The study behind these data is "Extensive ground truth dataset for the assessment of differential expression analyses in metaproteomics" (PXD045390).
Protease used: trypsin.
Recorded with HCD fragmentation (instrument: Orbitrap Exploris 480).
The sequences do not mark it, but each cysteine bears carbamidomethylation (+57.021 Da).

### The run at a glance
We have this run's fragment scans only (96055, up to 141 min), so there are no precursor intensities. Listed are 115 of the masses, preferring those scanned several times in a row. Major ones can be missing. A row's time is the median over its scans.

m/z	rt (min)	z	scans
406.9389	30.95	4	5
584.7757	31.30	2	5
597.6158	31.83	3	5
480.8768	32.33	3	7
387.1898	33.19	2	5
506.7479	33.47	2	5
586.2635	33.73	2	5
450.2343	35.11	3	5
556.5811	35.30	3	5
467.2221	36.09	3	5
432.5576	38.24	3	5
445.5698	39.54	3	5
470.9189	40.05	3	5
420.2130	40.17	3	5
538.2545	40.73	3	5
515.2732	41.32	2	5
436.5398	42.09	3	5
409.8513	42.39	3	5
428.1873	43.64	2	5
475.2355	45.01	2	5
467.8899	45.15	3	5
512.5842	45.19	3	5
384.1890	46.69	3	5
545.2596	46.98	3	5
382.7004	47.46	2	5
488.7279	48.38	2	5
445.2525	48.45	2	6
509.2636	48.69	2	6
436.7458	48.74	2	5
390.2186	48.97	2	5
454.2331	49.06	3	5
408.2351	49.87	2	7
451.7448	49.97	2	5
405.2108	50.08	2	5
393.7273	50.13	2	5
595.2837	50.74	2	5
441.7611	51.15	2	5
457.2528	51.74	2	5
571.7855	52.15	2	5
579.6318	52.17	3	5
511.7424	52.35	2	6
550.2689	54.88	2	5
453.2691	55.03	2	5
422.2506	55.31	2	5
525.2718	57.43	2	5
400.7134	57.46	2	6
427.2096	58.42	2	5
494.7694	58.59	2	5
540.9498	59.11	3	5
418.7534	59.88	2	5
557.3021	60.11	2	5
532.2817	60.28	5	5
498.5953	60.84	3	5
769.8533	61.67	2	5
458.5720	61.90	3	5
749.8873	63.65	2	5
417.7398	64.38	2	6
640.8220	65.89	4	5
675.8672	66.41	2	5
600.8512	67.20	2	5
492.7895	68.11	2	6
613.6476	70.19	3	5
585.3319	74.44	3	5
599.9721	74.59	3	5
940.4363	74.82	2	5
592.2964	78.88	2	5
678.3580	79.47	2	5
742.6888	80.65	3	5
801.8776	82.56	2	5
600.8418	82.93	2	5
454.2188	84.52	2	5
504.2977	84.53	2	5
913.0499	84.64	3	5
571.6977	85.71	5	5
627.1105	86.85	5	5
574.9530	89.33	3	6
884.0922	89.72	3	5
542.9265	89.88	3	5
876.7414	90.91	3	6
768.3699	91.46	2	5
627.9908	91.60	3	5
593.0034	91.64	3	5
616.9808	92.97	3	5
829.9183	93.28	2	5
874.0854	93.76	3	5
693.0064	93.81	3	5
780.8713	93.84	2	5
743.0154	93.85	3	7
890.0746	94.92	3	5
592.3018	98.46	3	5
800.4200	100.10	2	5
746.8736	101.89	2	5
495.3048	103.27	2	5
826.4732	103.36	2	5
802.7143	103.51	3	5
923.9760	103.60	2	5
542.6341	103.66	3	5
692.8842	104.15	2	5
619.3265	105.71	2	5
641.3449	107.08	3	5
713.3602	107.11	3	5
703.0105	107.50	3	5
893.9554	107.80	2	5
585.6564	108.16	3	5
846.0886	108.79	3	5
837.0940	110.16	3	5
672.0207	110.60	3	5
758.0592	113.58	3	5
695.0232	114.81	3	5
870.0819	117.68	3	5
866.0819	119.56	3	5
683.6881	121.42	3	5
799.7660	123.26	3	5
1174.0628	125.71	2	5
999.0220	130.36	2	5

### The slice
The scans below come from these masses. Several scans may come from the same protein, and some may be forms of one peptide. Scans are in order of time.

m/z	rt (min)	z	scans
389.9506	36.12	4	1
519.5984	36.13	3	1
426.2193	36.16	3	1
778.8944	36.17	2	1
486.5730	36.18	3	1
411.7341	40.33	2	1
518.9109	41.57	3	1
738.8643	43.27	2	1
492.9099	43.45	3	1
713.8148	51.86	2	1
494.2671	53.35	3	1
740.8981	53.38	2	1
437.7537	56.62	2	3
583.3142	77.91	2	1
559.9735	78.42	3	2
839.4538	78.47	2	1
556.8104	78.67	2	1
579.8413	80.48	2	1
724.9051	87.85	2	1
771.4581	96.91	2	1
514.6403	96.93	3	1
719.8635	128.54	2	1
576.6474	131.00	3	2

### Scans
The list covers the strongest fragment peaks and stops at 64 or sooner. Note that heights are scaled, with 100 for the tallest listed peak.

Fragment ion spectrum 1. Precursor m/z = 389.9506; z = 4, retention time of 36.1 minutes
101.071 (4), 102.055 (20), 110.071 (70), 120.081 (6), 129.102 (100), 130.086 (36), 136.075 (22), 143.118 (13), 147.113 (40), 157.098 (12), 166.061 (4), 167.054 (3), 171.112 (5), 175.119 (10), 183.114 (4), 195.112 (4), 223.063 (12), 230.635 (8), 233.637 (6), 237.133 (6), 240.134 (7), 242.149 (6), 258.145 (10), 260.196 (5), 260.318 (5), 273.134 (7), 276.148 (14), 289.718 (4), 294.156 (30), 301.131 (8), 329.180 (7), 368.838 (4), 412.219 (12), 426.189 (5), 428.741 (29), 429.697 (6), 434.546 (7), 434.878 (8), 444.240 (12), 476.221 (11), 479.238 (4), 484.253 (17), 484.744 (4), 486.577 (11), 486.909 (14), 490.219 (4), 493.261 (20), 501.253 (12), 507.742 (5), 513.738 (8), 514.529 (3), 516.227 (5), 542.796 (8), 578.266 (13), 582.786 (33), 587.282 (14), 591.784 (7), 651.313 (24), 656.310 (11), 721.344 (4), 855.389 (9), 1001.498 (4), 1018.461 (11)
Fragment annotation: 147.113 -> y1 +K | 444.240 -> y4 +PAE | 1001.498 -> y9 | 501.253 -> y9 2+ | 582.786 -> y10 2+ +Y | 651.313 -> y11 2+ +H | 434.546 -> y11 3+ | 486.577 -> y13 3+ +GV | 157.098 -> b2 +VG | 130.086 -> y1-NH3 | 258.145 -> y2-H2O | 329.180 -> y3-H2O | 129.102 -> a2 | 237.133 -> internal-VH | 273.134 -> internal-HY-CO | 294.156 -> internal-GVH | 301.131 -> internal-HY | 102.055 -> immonium E | 110.071 -> immonium H | 136.075 -> immonium Y | 434.878 -> y11 3+ 13C | 486.909 -> y13 3+ 13C
Candidate peptides: {"VGVHYNASREPAEK": "99%"}
From: 3-oxoacyl-[acyl-carrier-protein] (3-ketoacyl-acyl carrier protein reductase) (pRL110303, Q1M684, Rhizobium johnstonii)

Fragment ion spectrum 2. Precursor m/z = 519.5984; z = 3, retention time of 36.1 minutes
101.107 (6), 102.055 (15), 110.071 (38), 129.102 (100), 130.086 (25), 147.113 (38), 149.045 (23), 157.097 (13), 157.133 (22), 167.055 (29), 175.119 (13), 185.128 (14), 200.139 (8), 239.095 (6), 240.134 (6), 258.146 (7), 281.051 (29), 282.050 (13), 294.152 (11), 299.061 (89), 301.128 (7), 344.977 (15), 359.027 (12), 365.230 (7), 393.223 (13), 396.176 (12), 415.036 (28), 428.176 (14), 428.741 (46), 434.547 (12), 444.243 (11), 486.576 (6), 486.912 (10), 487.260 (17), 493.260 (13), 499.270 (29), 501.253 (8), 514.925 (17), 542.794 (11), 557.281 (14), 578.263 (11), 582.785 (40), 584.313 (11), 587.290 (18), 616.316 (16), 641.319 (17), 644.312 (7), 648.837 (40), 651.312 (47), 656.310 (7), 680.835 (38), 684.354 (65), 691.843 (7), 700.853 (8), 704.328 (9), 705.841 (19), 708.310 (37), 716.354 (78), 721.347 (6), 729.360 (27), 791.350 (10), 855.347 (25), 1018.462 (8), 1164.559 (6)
The same neutral mass as scan 1, in a different charge state and at about the same time. The peaks in common include that scan's b2, y1, y4, y9 2+, y10 2+, y11 2+, y11 3+ and y13 3+.
Fragment annotation: 147.113 -> y1 +K | 444.243 -> y4 +PAE | 501.253 -> y9 2+ | 1164.559 -> y10 +Y | 582.785 -> y10 2+ | 651.312 -> y11 2+ +H | 434.547 -> y11 3+ | 700.853 -> y12 2+ +V | 729.360 -> y13 2+ +G | 486.576 -> y13 3+ | 157.097 -> b2 +VG | 393.223 -> b4 +VH | 557.281 -> b10 2+ | 641.319 -> b12 2+ +PA | 705.841 -> b13 2+ +E | 130.086 -> y1-NH3 | 258.146 -> y2-H2O | 691.843 -> y12-H2O 2+ | 129.102 -> a2 | 365.230 -> a4 | 101.107 -> immonium K | 102.055 -> immonium E | 110.071 -> immonium H | 486.912 -> y13 3+ 13C
Candidate peptides: {"VGVHYNASREPAEK": "99%"}
From: 3-oxoacyl-[acyl-carrier-protein] (3-ketoacyl-acyl carrier protein reductase) (pRL110303, Q1M684, Rhizobium johnstonii)

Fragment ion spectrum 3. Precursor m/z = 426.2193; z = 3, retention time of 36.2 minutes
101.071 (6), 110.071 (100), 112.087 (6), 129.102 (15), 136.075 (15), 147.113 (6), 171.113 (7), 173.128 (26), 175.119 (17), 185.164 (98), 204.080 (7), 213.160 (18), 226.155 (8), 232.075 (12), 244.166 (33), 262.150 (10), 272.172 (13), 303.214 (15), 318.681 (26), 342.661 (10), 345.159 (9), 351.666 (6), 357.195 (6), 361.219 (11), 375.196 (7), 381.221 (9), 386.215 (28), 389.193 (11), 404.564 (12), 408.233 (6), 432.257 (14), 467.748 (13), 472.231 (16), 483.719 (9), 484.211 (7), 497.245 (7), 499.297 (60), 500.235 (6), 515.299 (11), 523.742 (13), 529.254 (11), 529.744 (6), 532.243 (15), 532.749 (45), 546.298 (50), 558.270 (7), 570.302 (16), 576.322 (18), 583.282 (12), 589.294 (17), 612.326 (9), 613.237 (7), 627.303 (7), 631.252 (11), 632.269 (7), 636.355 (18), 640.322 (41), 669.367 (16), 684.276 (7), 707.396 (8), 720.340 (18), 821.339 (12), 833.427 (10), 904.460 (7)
Fragment annotation: 147.113 -> y1 +K | 244.166 -> y2 +P | 381.221 -> y3 +H | 583.282 -> y5 +SD | 720.340 -> y6 +H | 833.427 -> y7 +L | 904.460 -> y8 +A | 532.749 -> y9 2+ +C | 589.294 -> y10 2+ +I | 213.160 -> b2 +VI | 129.102 -> y1-H2O | 226.155 -> y2-H2O | 351.666 -> y6-H2O 2+ | 523.742 -> y9-H2O 2+ | 185.164 -> a2 | 345.159 -> internal-ICA | 110.071 -> immonium H
Candidate peptides: {"VICALHSDHPK": "99%"}
From: Transcriptional activator protein (pRL110482, Q1M5Q4, Rhizobium johnstonii)
Another precursor seems to contribute: RPM[Oxidation]APAHLNPR, 3+, precursor 425.90. Ions: 175.119 -> y1 | 272.172 -> y2 | 386.215 -> y3 | 472.231 -> b4 | 499.297 -> y4 | 636.355 -> y5 | 640.322 -> b6 | 707.396 -> y6

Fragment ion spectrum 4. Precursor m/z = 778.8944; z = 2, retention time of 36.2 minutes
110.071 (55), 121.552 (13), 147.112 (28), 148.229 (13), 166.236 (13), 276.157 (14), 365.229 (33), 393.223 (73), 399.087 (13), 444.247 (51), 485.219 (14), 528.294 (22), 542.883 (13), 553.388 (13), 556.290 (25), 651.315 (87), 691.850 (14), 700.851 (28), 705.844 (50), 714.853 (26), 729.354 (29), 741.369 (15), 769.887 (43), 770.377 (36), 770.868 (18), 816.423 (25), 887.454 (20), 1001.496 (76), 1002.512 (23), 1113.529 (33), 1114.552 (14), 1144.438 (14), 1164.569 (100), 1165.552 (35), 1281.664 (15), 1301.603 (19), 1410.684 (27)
The same neutral mass as scan 2, in a different charge state and at about the same time. The peaks in common include that scan's b4, b13 2+, y1, y4, y10, y11 2+, y12 2+ and y13 2+.
Fragment annotation: 147.112 -> y1 +K | 276.157 -> y2 +E | 444.247 -> y4 +PA | 816.423 -> y7 +SRE | 887.454 -> y8 +A | 1001.496 -> y9 +N | 1164.569 -> y10 +Y | 651.315 -> y11 2+ +H | 700.851 -> y12 2+ +V | 729.354 -> y13 2+ +G | 393.223 -> b4 | 556.290 -> b5 +Y | 741.369 -> b7 +NA | 1113.529 -> b10 +SRE | 1410.684 -> b13 +PAE | 705.844 -> b13 2+ | 691.850 -> y12-H2O 2+ | 365.229 -> a4 | 528.294 -> a5 | 769.887 -> prec-H2O 2+ | 770.377 -> prec-NH3 2+ | 110.071 -> immonium H
Candidate peptides: {"VGVHYNASREPAEK": "99%"}
From: 3-oxoacyl-[acyl-carrier-protein] (3-ketoacyl-acyl carrier protein reductase) (pRL110303, Q1M684, Rhizobium johnstonii)

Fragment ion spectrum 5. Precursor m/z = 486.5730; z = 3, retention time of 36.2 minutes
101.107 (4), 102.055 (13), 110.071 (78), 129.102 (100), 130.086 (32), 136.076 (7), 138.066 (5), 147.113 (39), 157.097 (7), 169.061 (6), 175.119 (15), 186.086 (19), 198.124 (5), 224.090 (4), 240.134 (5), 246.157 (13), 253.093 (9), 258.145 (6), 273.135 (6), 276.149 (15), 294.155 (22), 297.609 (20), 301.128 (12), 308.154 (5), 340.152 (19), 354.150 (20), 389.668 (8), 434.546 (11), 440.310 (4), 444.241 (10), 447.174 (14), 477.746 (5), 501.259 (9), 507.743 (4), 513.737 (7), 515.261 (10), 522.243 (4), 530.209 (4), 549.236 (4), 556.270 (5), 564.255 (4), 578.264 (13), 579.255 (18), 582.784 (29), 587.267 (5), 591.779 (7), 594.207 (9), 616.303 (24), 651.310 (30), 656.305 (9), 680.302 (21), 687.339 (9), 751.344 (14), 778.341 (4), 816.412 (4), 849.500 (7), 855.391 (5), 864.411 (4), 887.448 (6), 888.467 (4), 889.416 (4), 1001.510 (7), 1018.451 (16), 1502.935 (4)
Compared with scan 1, this peptide measures about 99.08 Da lighter. Recurring here: scan 1's y1, y4, y9, y9 2+, y10 2+, y11 2+ and y11 3+.
Fragment annotation: 147.113 -> y1 +K | 444.241 -> y4 +PAE | 816.412 -> y7 +SRE | 887.448 -> y8 +A | 1001.510 -> y9 +N | 501.259 -> y9 2+ | 582.784 -> y10 2+ +Y | 651.310 -> y11 2+ +H | 434.546 -> y11 3+ | 157.097 -> b2 +GV | 294.155 -> b3 +H | 507.743 -> b9 2+ | 556.270 -> b10 2+ +P | 591.779 -> b11 2+ +A | 656.305 -> b12 2+ +E | 130.086 -> y1-NH3 | 258.145 -> y2-H2O | 276.149 -> b3-H2O | 129.102 -> a2 | 186.086 -> internal-NA | 273.135 -> internal-HY-CO | 301.128 -> internal-HY | 101.107 -> immonium K | 102.055 -> immonium E | 110.071 -> immonium H | 136.076 -> immonium Y
Candidate peptides: {"GVHYNASREPAEK": "99%"}
From: 3-oxoacyl-[acyl-carrier-protein] (3-ketoacyl-acyl carrier protein reductase) (pRL110303, Q1M684, Rhizobium johnstonii)

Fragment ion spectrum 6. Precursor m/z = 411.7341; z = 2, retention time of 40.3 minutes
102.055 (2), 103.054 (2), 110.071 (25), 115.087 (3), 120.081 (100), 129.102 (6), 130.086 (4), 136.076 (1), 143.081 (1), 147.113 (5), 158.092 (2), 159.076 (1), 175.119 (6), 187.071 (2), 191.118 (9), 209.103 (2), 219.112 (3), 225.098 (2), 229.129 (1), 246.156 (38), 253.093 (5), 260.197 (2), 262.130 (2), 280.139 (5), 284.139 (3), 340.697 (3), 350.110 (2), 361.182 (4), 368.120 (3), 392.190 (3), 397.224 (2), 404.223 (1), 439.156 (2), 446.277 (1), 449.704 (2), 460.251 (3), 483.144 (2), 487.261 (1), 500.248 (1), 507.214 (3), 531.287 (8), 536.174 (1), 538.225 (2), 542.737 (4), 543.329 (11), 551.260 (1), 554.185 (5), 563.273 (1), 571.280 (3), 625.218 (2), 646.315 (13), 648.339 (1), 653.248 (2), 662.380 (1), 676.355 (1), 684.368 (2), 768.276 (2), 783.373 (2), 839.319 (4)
Fragment annotation: 147.113 -> y1 +K | 260.197 -> y2 +L | 446.277 -> y3 +W | 543.329 -> y4 +P | 340.697 -> y5 2+ +H | 143.081 -> b2 +AA | 280.139 -> b3 +H | 563.273 -> b5 +PW | 676.355 -> b6 +L | 129.102 -> y1-H2O | 130.086 -> y1-NH3 | 262.130 -> b3-H2O | 115.087 -> a2 | 110.071 -> immonium H
Candidate peptides: {"AAHPWLK": "99%"}
From: 3-oxoacyl-[acyl-carrier-protein] (3-ketoacyl-acyl carrier protein reductase) (pRL110303, Q1M684, Rhizobium johnstonii)
Another precursor seems to contribute: FADDHDAVDAR, 3+, precursor 411.18. Ions: 175.119 -> y1 | 219.112 -> b2 | 246.156 -> y2 | 361.182 -> y3 | 460.251 -> y4 | 531.287 -> y5 | 646.315 -> y6 | 783.373 -> y7

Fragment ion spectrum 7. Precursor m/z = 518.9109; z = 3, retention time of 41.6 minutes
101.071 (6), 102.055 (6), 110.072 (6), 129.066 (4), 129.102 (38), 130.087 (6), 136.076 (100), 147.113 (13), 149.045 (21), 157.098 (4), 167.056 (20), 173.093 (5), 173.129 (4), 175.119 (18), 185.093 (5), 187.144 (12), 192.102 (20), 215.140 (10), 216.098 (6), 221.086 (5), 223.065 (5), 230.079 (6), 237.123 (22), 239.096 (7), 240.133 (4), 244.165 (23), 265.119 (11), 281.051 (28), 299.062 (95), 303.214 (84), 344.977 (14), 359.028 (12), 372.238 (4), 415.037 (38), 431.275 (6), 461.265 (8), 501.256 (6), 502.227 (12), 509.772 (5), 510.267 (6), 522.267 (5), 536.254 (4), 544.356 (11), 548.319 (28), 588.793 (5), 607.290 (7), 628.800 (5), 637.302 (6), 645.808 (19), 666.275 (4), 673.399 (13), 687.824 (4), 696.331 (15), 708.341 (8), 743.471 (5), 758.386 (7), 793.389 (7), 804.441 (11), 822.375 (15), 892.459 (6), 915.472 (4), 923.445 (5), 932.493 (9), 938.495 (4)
Fragment annotation: 147.113 -> y1 +K | 303.214 -> y2 +R | 431.275 -> y3 +Q | 544.356 -> y4 +L | 673.399 -> y5 +E | 804.441 -> y6 +M | 932.493 -> y7 +Q | 588.793 -> y9 2+ +DE | 645.808 -> y10 2+ +N | 696.331 -> y11 2+ +T | 265.119 -> b2 +YT | 129.102 -> y1-H2O | 130.087 -> y1-NH3 | 915.472 -> y7-NH3 | 522.267 -> y8-H2O 2+ | 637.302 -> y10-NH3 2+ | 687.824 -> y11-NH3 2+ | 237.123 -> a2 | 101.071 -> immonium Q | 102.055 -> immonium E | 136.076 -> immonium Y
Candidate peptides: {"YTNDEQMELQRK": "99%"}
From: 3-oxoacyl-[acyl-carrier-protein] (3-ketoacyl-acyl carrier protein reductase) (pRL110303, Q1M684, Rhizobium johnstonii)

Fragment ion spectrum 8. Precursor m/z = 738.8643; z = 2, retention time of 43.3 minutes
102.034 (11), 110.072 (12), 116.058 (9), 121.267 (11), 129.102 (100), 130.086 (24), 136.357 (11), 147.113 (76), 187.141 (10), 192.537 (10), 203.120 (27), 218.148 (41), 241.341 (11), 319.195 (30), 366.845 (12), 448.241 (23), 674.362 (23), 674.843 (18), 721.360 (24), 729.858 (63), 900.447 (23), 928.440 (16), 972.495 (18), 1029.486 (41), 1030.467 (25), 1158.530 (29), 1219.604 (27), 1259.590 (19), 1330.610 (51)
Fragment annotation: 147.113 -> y1 +K | 218.148 -> y2 +A | 319.195 -> y3 +T | 448.241 -> y4 +E | 900.447 -> b8 | 1029.486 -> b9 +E | 1158.530 -> b10 +E | 1259.590 -> b11 +T | 1330.610 -> b12 +A | 129.102 -> y1-H2O | 130.086 -> y1-NH3 | 729.858 -> prec-H2O 2+
Candidate peptides: {"EGETERVVEETAK": "90%"}
From: 3-oxoacyl-[acyl-carrier-protein] (3-ketoacyl-acyl carrier protein reductase) (pRL110303, Q1M684, Rhizobium johnstonii)

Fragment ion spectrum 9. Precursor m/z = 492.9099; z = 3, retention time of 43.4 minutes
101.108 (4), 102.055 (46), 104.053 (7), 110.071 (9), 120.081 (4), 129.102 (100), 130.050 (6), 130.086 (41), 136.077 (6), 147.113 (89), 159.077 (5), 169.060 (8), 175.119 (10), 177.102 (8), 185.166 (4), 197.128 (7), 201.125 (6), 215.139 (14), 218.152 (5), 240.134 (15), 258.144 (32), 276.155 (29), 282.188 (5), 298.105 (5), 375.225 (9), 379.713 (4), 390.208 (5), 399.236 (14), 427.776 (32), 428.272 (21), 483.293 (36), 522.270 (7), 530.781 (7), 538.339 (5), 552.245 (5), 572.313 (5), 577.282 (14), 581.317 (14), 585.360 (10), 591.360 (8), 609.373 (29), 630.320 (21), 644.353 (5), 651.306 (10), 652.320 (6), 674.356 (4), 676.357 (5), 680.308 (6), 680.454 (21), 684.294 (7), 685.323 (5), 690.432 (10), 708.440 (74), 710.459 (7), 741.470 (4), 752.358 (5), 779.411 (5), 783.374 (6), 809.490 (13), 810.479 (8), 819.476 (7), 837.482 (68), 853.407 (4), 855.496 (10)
Fragment annotation: 147.113 -> y1 +K | 218.152 -> y2 +A | 577.282 -> y5 +EET | 676.357 -> y6 +V | 530.781 -> y9 2+ +ERV | 581.317 -> y10 2+ +T | 129.102 -> y1-H2O | 130.086 -> y1-NH3 | 201.125 -> y2-NH3 | 522.270 -> y9-NH3 2+ | 572.313 -> y10-H2O 2+ | 169.060 -> b2-H2O | 298.105 -> b3-H2O | 684.294 -> b6-H2O | 783.374 -> b7-H2O | 102.055 -> a1 | 159.077 -> a2 | 101.108 -> immonium K
Candidate peptides: {"EGETERVVEETAK": "99%"}
From: 3-oxoacyl-[acyl-carrier-protein] (3-ketoacyl-acyl carrier protein reductase) (pRL110303, Q1M684, Rhizobium johnstonii)
Another precursor seems to contribute: EIRPIVEK, 2+, precursor 492.30. Ions: 276.155 -> y2 | 375.225 -> y3 | 399.236 -> b3 | 585.360 -> y5 | 609.373 -> b5 | 708.440 -> b6 | 741.470 -> y6 | 837.482 -> b7

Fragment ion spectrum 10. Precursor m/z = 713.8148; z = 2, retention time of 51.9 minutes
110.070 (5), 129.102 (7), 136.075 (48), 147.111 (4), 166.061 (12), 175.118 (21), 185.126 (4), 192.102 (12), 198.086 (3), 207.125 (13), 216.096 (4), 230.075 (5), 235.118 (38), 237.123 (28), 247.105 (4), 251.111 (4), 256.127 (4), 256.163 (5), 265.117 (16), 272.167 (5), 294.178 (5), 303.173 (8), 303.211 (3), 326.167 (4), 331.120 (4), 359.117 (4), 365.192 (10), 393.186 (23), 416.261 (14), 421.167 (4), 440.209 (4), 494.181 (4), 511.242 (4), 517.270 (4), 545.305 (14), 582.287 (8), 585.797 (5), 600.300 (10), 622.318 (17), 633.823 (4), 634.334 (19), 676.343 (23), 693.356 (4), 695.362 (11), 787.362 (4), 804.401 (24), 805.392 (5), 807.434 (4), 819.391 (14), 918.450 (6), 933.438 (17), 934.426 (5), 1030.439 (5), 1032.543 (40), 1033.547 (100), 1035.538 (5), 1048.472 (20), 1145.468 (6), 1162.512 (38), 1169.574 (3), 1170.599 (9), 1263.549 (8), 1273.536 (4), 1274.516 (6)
Compared with scan 7, the neutral mass is about 128.10 Da lighter. Shared peaks include scan 7's b2. Shifted by that mass: that scan's y2 to 175.118 (y1 here), y3 to 303.173 (y2 here), y4 to 416.261 (y3 here), y5 to 545.305 (y4 here), y6 to 676.343 (y5 here).
Fragment annotation: 175.118 -> y1 +R | 303.173 -> y2 +Q | 416.261 -> y3 +L | 545.305 -> y4 +E | 676.343 -> y5 +M | 804.401 -> y6 +Q | 933.438 -> y7 +E | 1048.472 -> y8 +D | 1162.512 -> y9 +N | 1263.549 -> y10 +T | 265.117 -> b2 +YT | 494.181 -> b4 +ND | 247.105 -> b2-H2O | 237.123 -> a2 | 359.117 -> internal-NDE | 136.075 -> immonium Y
Candidate peptides: {"YTNDEQMELQR": "99%"}
From: 3-oxoacyl-[acyl-carrier-protein] (3-ketoacyl-acyl carrier protein reductase) (pRL110303, Q1M684, Rhizobium johnstonii)

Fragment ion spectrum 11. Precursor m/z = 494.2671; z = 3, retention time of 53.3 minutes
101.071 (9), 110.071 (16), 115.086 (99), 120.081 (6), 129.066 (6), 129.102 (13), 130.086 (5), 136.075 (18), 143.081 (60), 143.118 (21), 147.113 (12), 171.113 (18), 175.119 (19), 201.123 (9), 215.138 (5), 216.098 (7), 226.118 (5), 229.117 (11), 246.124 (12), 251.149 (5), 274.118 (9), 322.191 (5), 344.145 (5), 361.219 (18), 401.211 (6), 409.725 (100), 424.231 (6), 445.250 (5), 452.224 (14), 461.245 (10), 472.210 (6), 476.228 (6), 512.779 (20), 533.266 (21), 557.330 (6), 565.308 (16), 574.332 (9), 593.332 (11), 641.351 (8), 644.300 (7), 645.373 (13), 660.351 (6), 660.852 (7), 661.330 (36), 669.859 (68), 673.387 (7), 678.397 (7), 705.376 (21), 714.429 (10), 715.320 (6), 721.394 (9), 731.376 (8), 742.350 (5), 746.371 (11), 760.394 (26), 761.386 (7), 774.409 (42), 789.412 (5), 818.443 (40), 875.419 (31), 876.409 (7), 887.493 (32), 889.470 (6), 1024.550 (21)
Fragment annotation: 175.119 -> y1 +R | 361.219 -> y3 +VS | 533.266 -> y5 +GD | 661.330 -> y6 +Q | 774.409 -> y7 +I | 887.493 -> y8 +L | 1024.550 -> y9 +H | 512.779 -> y9 2+ | 641.351 -> y12 2+ +GTV | 669.859 -> y13 2+ +G | 705.376 -> y14 2+ +A | 143.081 -> b2 +AA | 644.300 -> y6-NH3 | 660.852 -> y13-H2O 2+ | 115.086 -> a2 | 129.066 -> internal-AG | 201.123 -> internal-TV | 216.098 -> internal-GGT | 251.149 -> internal-HL | 101.071 -> immonium Q | 110.071 -> immonium H
Candidate peptides: {"AAGGTVHLIQGDVSR": "99%"}
From: 3-oxoacyl-[acyl-carrier-protein] (3-ketoacyl-acyl carrier protein reductase) (pRL110303, Q1M684, Rhizobium johnstonii)

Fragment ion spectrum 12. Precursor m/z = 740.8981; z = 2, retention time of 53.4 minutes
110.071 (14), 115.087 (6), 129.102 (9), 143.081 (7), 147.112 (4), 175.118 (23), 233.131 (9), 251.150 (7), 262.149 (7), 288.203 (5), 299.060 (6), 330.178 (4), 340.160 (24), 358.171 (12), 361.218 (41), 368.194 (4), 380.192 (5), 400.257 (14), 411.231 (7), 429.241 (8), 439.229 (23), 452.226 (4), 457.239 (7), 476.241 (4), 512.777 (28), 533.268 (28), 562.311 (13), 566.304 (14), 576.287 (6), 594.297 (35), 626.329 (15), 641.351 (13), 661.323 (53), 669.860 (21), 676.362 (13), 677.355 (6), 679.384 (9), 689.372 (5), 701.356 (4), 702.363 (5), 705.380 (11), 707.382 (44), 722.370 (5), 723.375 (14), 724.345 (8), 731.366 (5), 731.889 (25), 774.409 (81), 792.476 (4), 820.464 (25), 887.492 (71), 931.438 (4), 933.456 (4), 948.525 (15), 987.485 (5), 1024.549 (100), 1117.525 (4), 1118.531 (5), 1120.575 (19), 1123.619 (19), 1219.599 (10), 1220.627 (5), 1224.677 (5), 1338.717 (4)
Same neutral mass as scan 11, at another charge and at about the same time. Recurring here: that scan's y6, y7, y8, y9, y9 2+, y12 2+, y13 2+ and y14 2+.
Fragment annotation: 175.118 -> y1 +R | 262.149 -> y2 +S | 361.218 -> y3 +V | 476.241 -> y4 +D | 533.268 -> y5 +G | 661.323 -> y6 +Q | 774.409 -> y7 +I | 887.492 -> y8 +L | 1024.549 -> y9 +H | 512.777 -> y9 2+ | 1123.619 -> y10 +V | 562.311 -> y10 2+ | 1224.677 -> y11 +T | 641.351 -> y12 2+ +G | 1338.717 -> y13 +G | 669.860 -> y13 2+ | 705.380 -> y14 2+ +A | 143.081 -> b2 +AA | 358.171 -> b5 +GGT | 457.239 -> b6 +V | 594.297 -> b7 +H | 707.382 -> b8 +L | 820.464 -> b9 +I | 948.525 -> b10 +Q | 1120.575 -> b12 +GD | 340.160 -> b5-H2O | 439.229 -> b6-H2O | 576.287 -> b7-H2O | 689.372 -> b8-H2O | 115.087 -> a2 | 330.178 -> a5 | 429.241 -> a6 | 566.304 -> a7 | 679.384 -> a8 | 792.476 -> a9 | 731.889 -> prec-H2O 2+ | 251.150 -> internal-HL | 110.071 -> immonium H
Candidate peptides: {"AAGGTVHLIQGDVSR": "99%"}
From: 3-oxoacyl-[acyl-carrier-protein] (3-ketoacyl-acyl carrier protein reductase) (pRL110303, Q1M684, Rhizobium johnstonii)

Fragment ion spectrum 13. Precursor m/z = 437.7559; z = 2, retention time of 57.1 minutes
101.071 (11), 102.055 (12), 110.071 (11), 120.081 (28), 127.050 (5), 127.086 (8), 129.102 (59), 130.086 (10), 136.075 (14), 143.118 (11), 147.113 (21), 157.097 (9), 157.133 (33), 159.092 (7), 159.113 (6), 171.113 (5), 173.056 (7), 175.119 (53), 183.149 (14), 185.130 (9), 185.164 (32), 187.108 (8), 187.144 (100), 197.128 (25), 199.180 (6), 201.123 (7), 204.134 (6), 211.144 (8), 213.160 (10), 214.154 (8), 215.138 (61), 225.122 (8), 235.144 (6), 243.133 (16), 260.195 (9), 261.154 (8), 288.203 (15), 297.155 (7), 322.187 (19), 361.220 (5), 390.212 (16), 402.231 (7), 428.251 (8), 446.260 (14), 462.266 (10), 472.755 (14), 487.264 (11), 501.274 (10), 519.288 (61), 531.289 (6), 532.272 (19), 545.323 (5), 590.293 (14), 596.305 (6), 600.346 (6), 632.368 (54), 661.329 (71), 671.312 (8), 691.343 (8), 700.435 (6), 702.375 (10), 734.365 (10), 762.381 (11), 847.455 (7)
Fragment annotation: 147.113 -> y1 +K | 260.195 -> y2 +L | 446.260 -> y4 +GE | 545.323 -> y5 +V | 632.368 -> y6 +S | 428.251 -> b4 | 129.102 -> y1-H2O | 130.086 -> y1-NH3 | 225.122 -> b2-NH3 | 596.305 -> b6-H2O | 101.071 -> a1 | 214.154 -> a2 | 102.055 -> immonium E
Candidate peptides: {"QLSVGELK at M+1": "65%", "QLSVADLK at M+1": "20%", "ELLGTSVR": "10%"}
From: Transcriptional activator protein (pRL110482, Q1M5Q4, Rhizobium johnstonii), if the peptide is right

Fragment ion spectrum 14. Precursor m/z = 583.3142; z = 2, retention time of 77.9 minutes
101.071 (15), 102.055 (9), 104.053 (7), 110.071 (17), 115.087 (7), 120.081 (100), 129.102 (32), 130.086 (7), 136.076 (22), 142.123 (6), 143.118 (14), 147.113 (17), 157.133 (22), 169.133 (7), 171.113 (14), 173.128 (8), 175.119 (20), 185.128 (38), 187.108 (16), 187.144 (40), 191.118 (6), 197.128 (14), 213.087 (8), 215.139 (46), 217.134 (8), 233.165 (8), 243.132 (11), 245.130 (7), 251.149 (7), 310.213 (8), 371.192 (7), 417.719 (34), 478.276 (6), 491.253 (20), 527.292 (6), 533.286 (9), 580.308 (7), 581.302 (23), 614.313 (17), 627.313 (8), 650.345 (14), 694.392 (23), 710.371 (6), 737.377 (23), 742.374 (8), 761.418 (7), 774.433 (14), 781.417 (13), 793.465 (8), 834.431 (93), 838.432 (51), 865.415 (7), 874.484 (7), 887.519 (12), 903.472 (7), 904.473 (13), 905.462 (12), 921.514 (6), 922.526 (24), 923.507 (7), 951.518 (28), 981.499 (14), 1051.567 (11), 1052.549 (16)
Fragment annotation: 175.119 -> y1 +R | 650.345 -> y6 | 737.377 -> y7 +S | 834.431 -> y8 +P | 417.719 -> y8 2+ | 981.499 -> y9 +F | 491.253 -> y9 2+ | 185.128 -> b2 +LA | 157.133 -> a2 | 120.081 -> immonium F
Candidate peptides: {"LAFPSSLSSTR": "99%"}
From: Transcriptional activator protein (pRL110482, Q1M5Q4, Rhizobium johnstonii)

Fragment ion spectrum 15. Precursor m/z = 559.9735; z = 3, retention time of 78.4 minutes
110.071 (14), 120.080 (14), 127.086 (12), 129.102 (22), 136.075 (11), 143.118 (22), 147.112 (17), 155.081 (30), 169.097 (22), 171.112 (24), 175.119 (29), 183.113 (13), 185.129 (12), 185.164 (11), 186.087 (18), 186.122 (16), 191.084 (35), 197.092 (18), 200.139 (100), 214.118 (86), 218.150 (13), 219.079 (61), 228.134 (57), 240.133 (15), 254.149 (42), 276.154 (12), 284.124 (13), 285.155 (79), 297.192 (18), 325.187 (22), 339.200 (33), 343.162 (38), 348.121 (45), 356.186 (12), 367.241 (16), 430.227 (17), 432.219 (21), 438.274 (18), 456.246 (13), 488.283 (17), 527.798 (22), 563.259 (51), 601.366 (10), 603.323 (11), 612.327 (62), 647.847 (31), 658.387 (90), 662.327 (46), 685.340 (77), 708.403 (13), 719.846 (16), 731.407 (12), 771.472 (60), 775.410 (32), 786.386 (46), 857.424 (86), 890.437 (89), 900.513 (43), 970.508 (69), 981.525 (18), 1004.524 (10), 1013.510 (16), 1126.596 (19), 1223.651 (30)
Fragment annotation: 175.119 -> y1 +R | 685.340 -> y5 | 786.386 -> y6 +T | 857.424 -> y7 +A | 970.508 -> y8 +I | 1126.596 -> y10 +GV | 1223.651 -> y11 +P | 612.327 -> y11 2+ | 647.847 -> y12 2+ +A | 214.118 -> b2 +VN | 285.155 -> b3 +A | 708.403 -> b8 | 603.323 -> y11-H2O 2+ | 197.092 -> b2-NH3 | 186.122 -> a2 | 254.149 -> internal-PGV | 325.187 -> internal-VAPG | 339.200 -> internal-AVAP | 110.071 -> immonium H | 120.080 -> immonium F
Candidate peptides: {"VNAVAPGVIATPFHER": "99%"}
From: 3-oxoacyl-[acyl-carrier-protein] (3-ketoacyl-acyl carrier protein reductase) (pRL110303, Q1M684, Rhizobium johnstonii)
Another precursor seems to contribute: NLDLVMGAER, 2+, precursor 559.29. Ions: 228.134 -> b2 | 343.162 -> b3 | 432.219 -> y4 | 456.246 -> b4 | 563.259 -> y5 | 662.327 -> y6 | 775.410 -> y7 | 890.437 -> y8

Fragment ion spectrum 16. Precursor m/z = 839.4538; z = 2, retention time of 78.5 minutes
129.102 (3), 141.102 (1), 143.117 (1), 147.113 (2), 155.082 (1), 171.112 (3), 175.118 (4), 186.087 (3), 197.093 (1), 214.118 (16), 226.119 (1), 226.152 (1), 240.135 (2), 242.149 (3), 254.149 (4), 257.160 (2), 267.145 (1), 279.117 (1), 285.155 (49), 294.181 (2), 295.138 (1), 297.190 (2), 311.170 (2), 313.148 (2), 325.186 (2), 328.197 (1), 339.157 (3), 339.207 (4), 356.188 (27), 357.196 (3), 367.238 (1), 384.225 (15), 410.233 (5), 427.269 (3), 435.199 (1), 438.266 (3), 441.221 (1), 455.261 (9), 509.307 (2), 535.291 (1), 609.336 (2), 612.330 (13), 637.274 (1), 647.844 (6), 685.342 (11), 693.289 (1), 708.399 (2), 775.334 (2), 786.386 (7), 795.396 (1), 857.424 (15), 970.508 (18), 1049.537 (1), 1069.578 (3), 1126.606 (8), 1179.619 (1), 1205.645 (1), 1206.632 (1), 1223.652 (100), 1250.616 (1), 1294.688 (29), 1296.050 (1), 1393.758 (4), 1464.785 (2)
Same neutral mass as scan 15, at another charge and at about the same time. Shared peaks include scan 15's y5, y6, y7, y8, y10, y11, y11 2+ and y12 2+.
Fragment annotation: 175.118 -> y1 +R | 441.221 -> y3 +HE | 685.342 -> y5 +PF | 786.386 -> y6 +T | 857.424 -> y7 +A | 970.508 -> y8 +I | 1069.578 -> y9 +V | 535.291 -> y9 2+ | 1126.606 -> y10 +G | 1223.652 -> y11 +P | 612.330 -> y11 2+ | 1294.688 -> y12 +A | 647.844 -> y12 2+ | 1393.758 -> y13 +V | 1464.785 -> y14 +A | 214.118 -> b2 +VN | 285.155 -> b3 +A | 384.225 -> b4 +V | 455.261 -> b5 +A | 609.336 -> b7 +PG | 708.399 -> b8 +V | 1205.645 -> y11-H2O | 1206.632 -> y11-NH3 | 197.093 -> b2-NH3 | 267.145 -> b3-H2O | 257.160 -> a3 | 427.269 -> a5 | 143.117 -> internal-AV-CO | 155.082 -> internal-PG | 171.112 -> internal-AV | 186.087 -> internal-NA | 226.119 -> internal-APG | 242.149 -> internal-AVA | 254.149 -> internal-PGV | 325.186 -> internal-VAPG
Candidate peptides: {"VNAVAPGVIATPFHER": "99%"}
From: 3-oxoacyl-[acyl-carrier-protein] (3-ketoacyl-acyl carrier protein reductase) (pRL110303, Q1M684, Rhizobium johnstonii)

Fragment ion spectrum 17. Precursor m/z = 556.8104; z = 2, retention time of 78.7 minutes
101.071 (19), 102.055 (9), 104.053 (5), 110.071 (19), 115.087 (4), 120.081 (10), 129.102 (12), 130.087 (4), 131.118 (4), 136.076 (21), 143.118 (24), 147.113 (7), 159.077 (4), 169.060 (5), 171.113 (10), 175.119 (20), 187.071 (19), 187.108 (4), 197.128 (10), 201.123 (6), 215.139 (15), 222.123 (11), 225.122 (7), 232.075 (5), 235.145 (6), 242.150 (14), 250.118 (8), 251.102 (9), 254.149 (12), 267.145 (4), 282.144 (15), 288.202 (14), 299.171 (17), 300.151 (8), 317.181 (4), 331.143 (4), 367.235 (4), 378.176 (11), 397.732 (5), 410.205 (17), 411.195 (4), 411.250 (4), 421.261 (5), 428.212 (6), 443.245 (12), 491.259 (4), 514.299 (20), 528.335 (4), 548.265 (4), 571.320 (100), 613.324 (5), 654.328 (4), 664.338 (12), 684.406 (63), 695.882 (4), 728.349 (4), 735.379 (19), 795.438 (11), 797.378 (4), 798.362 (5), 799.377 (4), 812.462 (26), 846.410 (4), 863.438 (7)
Fragment annotation: 175.119 -> y1 +R | 288.202 -> y2 +I | 514.299 -> y4 +PE | 571.320 -> y5 +G | 684.406 -> y6 +L | 812.462 -> y7 +Q | 187.071 -> b2 +EG | 428.212 -> b4 +LQ | 795.438 -> y7-NH3 | 397.732 -> y7-H2O 2+ | 169.060 -> b2-H2O | 282.144 -> b3-H2O | 410.205 -> b4-H2O | 102.055 -> a1 | 159.077 -> a2 | 143.118 -> internal-GL-CO | 171.113 -> internal-GL | 242.150 -> internal-LQ | 299.171 -> internal-GLQ | 101.071 -> immonium Q
Candidate peptides: {"EGLQLGPEIR at M+1": "99%"}
From: Transcriptional activator protein (pRL110482, Q1M5Q4, Rhizobium johnstonii)

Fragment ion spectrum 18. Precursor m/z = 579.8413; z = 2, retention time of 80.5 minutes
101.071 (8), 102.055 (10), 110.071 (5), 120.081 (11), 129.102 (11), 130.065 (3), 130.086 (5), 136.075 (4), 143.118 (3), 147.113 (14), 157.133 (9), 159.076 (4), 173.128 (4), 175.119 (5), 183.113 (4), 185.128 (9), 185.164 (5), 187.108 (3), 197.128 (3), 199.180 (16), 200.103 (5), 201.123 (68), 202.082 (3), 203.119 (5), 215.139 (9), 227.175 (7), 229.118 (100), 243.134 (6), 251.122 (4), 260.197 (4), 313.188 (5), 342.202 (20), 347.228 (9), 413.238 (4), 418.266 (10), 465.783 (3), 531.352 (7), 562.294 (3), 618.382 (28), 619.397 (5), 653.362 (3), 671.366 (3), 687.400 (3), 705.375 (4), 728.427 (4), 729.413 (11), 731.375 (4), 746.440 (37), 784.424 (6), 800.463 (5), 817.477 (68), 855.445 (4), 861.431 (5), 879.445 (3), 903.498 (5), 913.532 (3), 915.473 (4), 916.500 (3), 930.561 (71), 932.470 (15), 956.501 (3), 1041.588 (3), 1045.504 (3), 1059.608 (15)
Fragment annotation: 147.113 -> y1 +K | 260.197 -> y2 +I | 347.228 -> y3 +S | 418.266 -> y4 +A | 531.352 -> y5 +L | 618.382 -> y6 +S | 746.440 -> y7 +Q | 817.477 -> y8 +A | 930.561 -> y9 +L | 465.783 -> y9 2+ | 1059.608 -> y10 +E | 229.118 -> b2 +VE | 342.202 -> b3 +L | 413.238 -> b4 +A | 129.102 -> y1-H2O | 130.086 -> y1-NH3 | 728.427 -> y7-H2O | 729.413 -> y7-NH3 | 913.532 -> y9-NH3 | 1041.588 -> y10-H2O | 201.123 -> a2 | 157.133 -> internal-LA-CO | 159.076 -> internal-AS | 185.128 -> internal-LA | 200.103 -> internal-AQ | 215.139 -> internal-EL-CO | 243.134 -> internal-EL | 313.188 -> internal-LAQ | 101.071 -> immonium Q | 102.055 -> immonium E
Candidate peptides: {"VELAQSLASIK": "99%"}
From: 3-oxoacyl-[acyl-carrier-protein] (3-ketoacyl-acyl carrier protein reductase) (pRL110303, Q1M684, Rhizobium johnstonii)

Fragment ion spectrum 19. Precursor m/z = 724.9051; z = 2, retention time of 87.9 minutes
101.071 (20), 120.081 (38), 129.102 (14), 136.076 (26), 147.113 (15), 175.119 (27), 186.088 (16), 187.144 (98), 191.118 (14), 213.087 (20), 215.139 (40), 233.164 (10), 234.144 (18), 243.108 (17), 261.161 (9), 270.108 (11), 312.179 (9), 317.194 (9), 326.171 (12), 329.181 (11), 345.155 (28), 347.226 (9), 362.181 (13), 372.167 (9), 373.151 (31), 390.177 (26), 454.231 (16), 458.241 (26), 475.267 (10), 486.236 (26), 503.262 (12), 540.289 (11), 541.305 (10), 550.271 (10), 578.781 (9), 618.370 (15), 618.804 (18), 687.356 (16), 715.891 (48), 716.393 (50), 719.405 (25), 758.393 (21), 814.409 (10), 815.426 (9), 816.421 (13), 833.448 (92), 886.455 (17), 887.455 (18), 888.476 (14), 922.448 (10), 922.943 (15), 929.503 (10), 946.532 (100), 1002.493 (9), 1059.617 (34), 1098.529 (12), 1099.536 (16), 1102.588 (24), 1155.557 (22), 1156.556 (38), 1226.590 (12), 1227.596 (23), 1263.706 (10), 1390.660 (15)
Fragment annotation: 175.119 -> y1 +R | 317.194 -> y3 +AA | 719.405 -> y7 | 833.448 -> y8 +N | 946.532 -> y9 +I | 1059.617 -> y10 +I | 1263.706 -> y12 +GF | 186.088 -> b2 +QG | 243.108 -> b3 +G | 390.177 -> b4 +F | 503.262 -> b5 +I | 816.421 -> y8-NH3 | 929.503 -> y9-NH3 | 372.167 -> b4-H2O | 373.151 -> b4-NH3 | 486.236 -> b5-NH3 | 814.409 -> b8-NH3 | 1002.493 -> b10-NH3 | 101.071 -> a1 | 362.181 -> a4 | 475.267 -> a5 | 715.891 -> prec-H2O 2+ | 233.164 -> internal-FI-CO | 261.161 -> internal-FI | 120.081 -> immonium F | 716.393 -> prec-H2O 2+ 13C
Candidate peptides: {"QGGFIINTTSIAAR": "90%"}
From: 3-oxoacyl-[acyl-carrier-protein] (3-ketoacyl-acyl carrier protein reductase) (pRL110303, Q1M684, Rhizobium johnstonii)
Another precursor seems to contribute: TLNPDLQYAGPDGAAFEVHR, 3+, precursor 724.35. Ions: 215.139 -> b2 | 312.179 -> y2 | 329.181 -> b3 | 540.289 -> y4 | 687.356 -> y5 | 758.393 -> y6 | 886.455 -> y8 | 1098.529 -> y10 | 1155.557 -> y11 | 1226.590 -> y12

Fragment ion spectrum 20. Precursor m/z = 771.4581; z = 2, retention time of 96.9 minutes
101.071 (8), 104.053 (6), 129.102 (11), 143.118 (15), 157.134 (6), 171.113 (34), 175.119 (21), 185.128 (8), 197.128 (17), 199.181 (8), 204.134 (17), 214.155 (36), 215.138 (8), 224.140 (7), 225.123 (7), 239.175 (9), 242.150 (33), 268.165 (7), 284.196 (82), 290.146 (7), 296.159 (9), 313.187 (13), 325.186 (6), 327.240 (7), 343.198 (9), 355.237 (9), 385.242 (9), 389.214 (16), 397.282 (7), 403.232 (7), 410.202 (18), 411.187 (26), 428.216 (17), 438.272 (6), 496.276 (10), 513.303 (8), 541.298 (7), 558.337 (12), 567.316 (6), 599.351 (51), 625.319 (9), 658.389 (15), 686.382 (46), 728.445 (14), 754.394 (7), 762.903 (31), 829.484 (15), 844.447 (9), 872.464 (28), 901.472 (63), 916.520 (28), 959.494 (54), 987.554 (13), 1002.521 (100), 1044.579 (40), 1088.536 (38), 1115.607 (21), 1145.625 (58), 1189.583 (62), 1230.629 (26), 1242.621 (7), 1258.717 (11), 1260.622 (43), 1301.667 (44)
Fragment annotation: 175.119 -> y1 +R | 558.337 -> y6 | 728.445 -> y8 +GI | 829.484 -> y9 +T | 916.520 -> y10 +S | 987.554 -> y11 +A | 1044.579 -> y12 +G | 1145.625 -> y13 +T | 1258.717 -> y14 +I | 171.113 -> b2 +AV | 284.196 -> b3 +L | 397.282 -> b4 +I | 143.118 -> a2 | 242.150 -> internal-IGA | 313.187 -> internal-IGAA | 343.198 -> internal-ITGA | 385.242 -> internal-LITG
Candidate peptides: {"AVLITGASTGIGAALAR": "99%"}
From: 3-oxoacyl-[acyl-carrier-protein] (3-ketoacyl-acyl carrier protein reductase) (pRL110303, Q1M684, Rhizobium johnstonii)

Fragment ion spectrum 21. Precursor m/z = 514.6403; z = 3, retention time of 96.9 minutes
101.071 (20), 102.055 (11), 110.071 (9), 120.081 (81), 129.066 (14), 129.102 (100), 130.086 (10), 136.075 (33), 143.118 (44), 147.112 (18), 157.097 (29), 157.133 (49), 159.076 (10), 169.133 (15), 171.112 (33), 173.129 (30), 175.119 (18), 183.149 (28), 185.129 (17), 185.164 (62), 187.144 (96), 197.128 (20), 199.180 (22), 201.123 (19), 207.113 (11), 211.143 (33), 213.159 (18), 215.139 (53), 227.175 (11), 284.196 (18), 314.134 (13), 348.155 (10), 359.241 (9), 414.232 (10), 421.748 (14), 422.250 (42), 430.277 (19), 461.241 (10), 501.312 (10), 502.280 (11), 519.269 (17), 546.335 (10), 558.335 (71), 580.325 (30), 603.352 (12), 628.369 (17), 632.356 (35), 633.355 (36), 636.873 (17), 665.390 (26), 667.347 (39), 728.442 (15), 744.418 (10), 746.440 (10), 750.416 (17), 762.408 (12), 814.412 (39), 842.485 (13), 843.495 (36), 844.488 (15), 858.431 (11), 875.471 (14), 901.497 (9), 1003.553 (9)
The same neutral mass as scan 20, in a different charge state and at about the same time. Shared peaks include scan 20's b2, b3, y1, y6 and y8.
Fragment annotation: 175.119 -> y1 +R | 359.241 -> y3 +LA | 430.277 -> y4 +A | 501.312 -> y5 +A | 558.335 -> y6 +G | 728.442 -> y8 +GI | 171.112 -> b2 +AV | 284.196 -> b3 +L | 143.118 -> a2
Candidate peptides: {"AVLITGASTGIGAALAR": "90%"}
From: 3-oxoacyl-[acyl-carrier-protein] (3-ketoacyl-acyl carrier protein reductase) (pRL110303, Q1M684, Rhizobium johnstonii)

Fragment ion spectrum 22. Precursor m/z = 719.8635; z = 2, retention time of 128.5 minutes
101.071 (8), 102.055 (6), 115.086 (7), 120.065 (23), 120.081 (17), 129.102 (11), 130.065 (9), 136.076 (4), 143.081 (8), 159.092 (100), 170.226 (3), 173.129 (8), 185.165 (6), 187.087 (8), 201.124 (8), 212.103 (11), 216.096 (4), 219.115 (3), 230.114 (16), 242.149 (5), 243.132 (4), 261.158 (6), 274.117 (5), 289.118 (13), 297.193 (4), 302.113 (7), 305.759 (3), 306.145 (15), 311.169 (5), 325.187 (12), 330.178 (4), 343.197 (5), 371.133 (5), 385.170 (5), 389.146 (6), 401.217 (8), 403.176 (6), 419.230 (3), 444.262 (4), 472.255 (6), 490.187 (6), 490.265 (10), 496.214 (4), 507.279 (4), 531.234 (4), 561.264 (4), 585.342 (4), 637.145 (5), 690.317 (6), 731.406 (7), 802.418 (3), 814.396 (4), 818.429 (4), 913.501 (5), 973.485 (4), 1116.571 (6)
Fragment annotation: 120.065 -> y1 +T | 306.145 -> y2 +W | 143.081 -> b2 +AA | 230.114 -> b3 +S | 343.197 -> b4 +L | 490.265 -> b5 +F | 731.406 -> b7 +LQ | 102.055 -> y1-H2O | 212.103 -> b3-H2O | 325.187 -> b4-H2O | 472.255 -> b5-H2O | 585.342 -> b6-H2O | 115.086 -> a2 | 173.129 -> internal-SL-CO | 201.124 -> internal-SL | 216.096 -> internal-QS | 242.149 -> internal-LQ | 261.158 -> internal-LF | 274.117 -> internal-DW-CO | 302.113 -> internal-DW | 371.133 -> internal-SDW-H2O | 389.146 -> internal-SDW | 419.230 -> internal-ASLF | 101.071 -> immonium Q | 120.081 -> immonium F | 159.092 -> immonium W
Candidate peptides: {"AASLFLQSISDWT": "99%"}
From: Transcriptional activator protein (pRL110482, Q1M5Q4, Rhizobium johnstonii)

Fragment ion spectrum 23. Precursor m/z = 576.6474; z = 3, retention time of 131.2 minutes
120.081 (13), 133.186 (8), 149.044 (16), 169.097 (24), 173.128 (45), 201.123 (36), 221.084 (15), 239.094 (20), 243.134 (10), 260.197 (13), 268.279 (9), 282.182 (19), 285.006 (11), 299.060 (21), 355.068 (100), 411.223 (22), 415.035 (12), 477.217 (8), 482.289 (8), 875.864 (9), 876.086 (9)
Fragment annotation: -
Candidate peptides: unidentified

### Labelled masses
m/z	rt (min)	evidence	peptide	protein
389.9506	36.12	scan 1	VGVHYNASREPAEK	3-oxoacyl-[acyl-carrier-protein] (3-ketoacyl-acyl carrier protein reductase) (Q1M684)
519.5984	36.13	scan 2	VGVHYNASREPAEK	3-oxoacyl-[acyl-carrier-protein] (3-ketoacyl-acyl carrier protein reductase) (Q1M684)
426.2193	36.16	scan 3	VICALHSDHPK	Transcriptional activator protein (Q1M5Q4)
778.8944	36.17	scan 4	VGVHYNASREPAEK	3-oxoacyl-[acyl-carrier-protein] (3-ketoacyl-acyl carrier protein reductase) (Q1M684)
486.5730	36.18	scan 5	GVHYNASREPAEK	3-oxoacyl-[acyl-carrier-protein] (3-ketoacyl-acyl carrier protein reductase) (Q1M684)
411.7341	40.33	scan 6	AAHPWLK	3-oxoacyl-[acyl-carrier-protein] (3-ketoacyl-acyl carrier protein reductase) (Q1M684)
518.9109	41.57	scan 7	YTNDEQMELQRK	3-oxoacyl-[acyl-carrier-protein] (3-ketoacyl-acyl carrier protein reductase) (Q1M684)
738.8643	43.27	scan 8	EGETERVVEETAK	3-oxoacyl-[acyl-carrier-protein] (3-ketoacyl-acyl carrier protein reductase) (Q1M684)
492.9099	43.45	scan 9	EGETERVVEETAK	3-oxoacyl-[acyl-carrier-protein] (3-ketoacyl-acyl carrier protein reductase) (Q1M684)
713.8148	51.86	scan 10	YTNDEQMELQR	3-oxoacyl-[acyl-carrier-protein] (3-ketoacyl-acyl carrier protein reductase) (Q1M684)
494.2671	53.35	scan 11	AAGGTVHLIQGDVSR	3-oxoacyl-[acyl-carrier-protein] (3-ketoacyl-acyl carrier protein reductase) (Q1M684)
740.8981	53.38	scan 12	AAGGTVHLIQGDVSR	3-oxoacyl-[acyl-carrier-protein] (3-ketoacyl-acyl carrier protein reductase) (Q1M684)
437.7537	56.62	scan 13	QLSVGELK at M+1 (uncertain)	Transcriptional activator protein (Q1M5Q4), if the peptide is right
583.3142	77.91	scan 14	LAFPSSLSSTR	Transcriptional activator protein (Q1M5Q4)
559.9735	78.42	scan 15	VNAVAPGVIATPFHER	3-oxoacyl-[acyl-carrier-protein] (3-ketoacyl-acyl carrier protein reductase) (Q1M684)
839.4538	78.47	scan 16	VNAVAPGVIATPFHER	3-oxoacyl-[acyl-carrier-protein] (3-ketoacyl-acyl carrier protein reductase) (Q1M684)
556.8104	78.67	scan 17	EGLQLGPEIR at M+1	Transcriptional activator protein (Q1M5Q4)
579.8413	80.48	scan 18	VELAQSLASIK	3-oxoacyl-[acyl-carrier-protein] (3-ketoacyl-acyl carrier protein reductase) (Q1M684)
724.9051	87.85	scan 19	QGGFIINTTSIAAR	3-oxoacyl-[acyl-carrier-protein] (3-ketoacyl-acyl carrier protein reductase) (Q1M684)
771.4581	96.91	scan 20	AVLITGASTGIGAALAR	3-oxoacyl-[acyl-carrier-protein] (3-ketoacyl-acyl carrier protein reductase) (Q1M684)
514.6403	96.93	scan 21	AVLITGASTGIGAALAR	3-oxoacyl-[acyl-carrier-protein] (3-ketoacyl-acyl carrier protein reductase) (Q1M684)
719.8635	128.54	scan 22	AASLFLQSISDWT	Transcriptional activator protein (Q1M5Q4)
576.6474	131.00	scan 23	unknown	-

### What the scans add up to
- Scans 1, 2, 4, 5, 6, 7, 8, 9, 10, 11, 12, 15, 16, 18, 19, 20 and 21: 11 peptides of 3-oxoacyl-[acyl-carrier-protein] (3-ketoacyl-acyl carrier protein reductase) (pRL110303, Q1M684, Rhizobium johnstonii). These scans cover residues 13-23, 31-47, 56-69, 76-103, 149-155, 157-170 and 205-232 of its 275 residues.
- Scans 3, 14, 17 and 22: 4 peptides of Transcriptional activator protein (pRL110482, Q1M5Q4, Rhizobium johnstonii). These scans cover residues 91-100, 128-138, 198-208 and 312-324 of its 324 residues. Scan 13 may belong here too.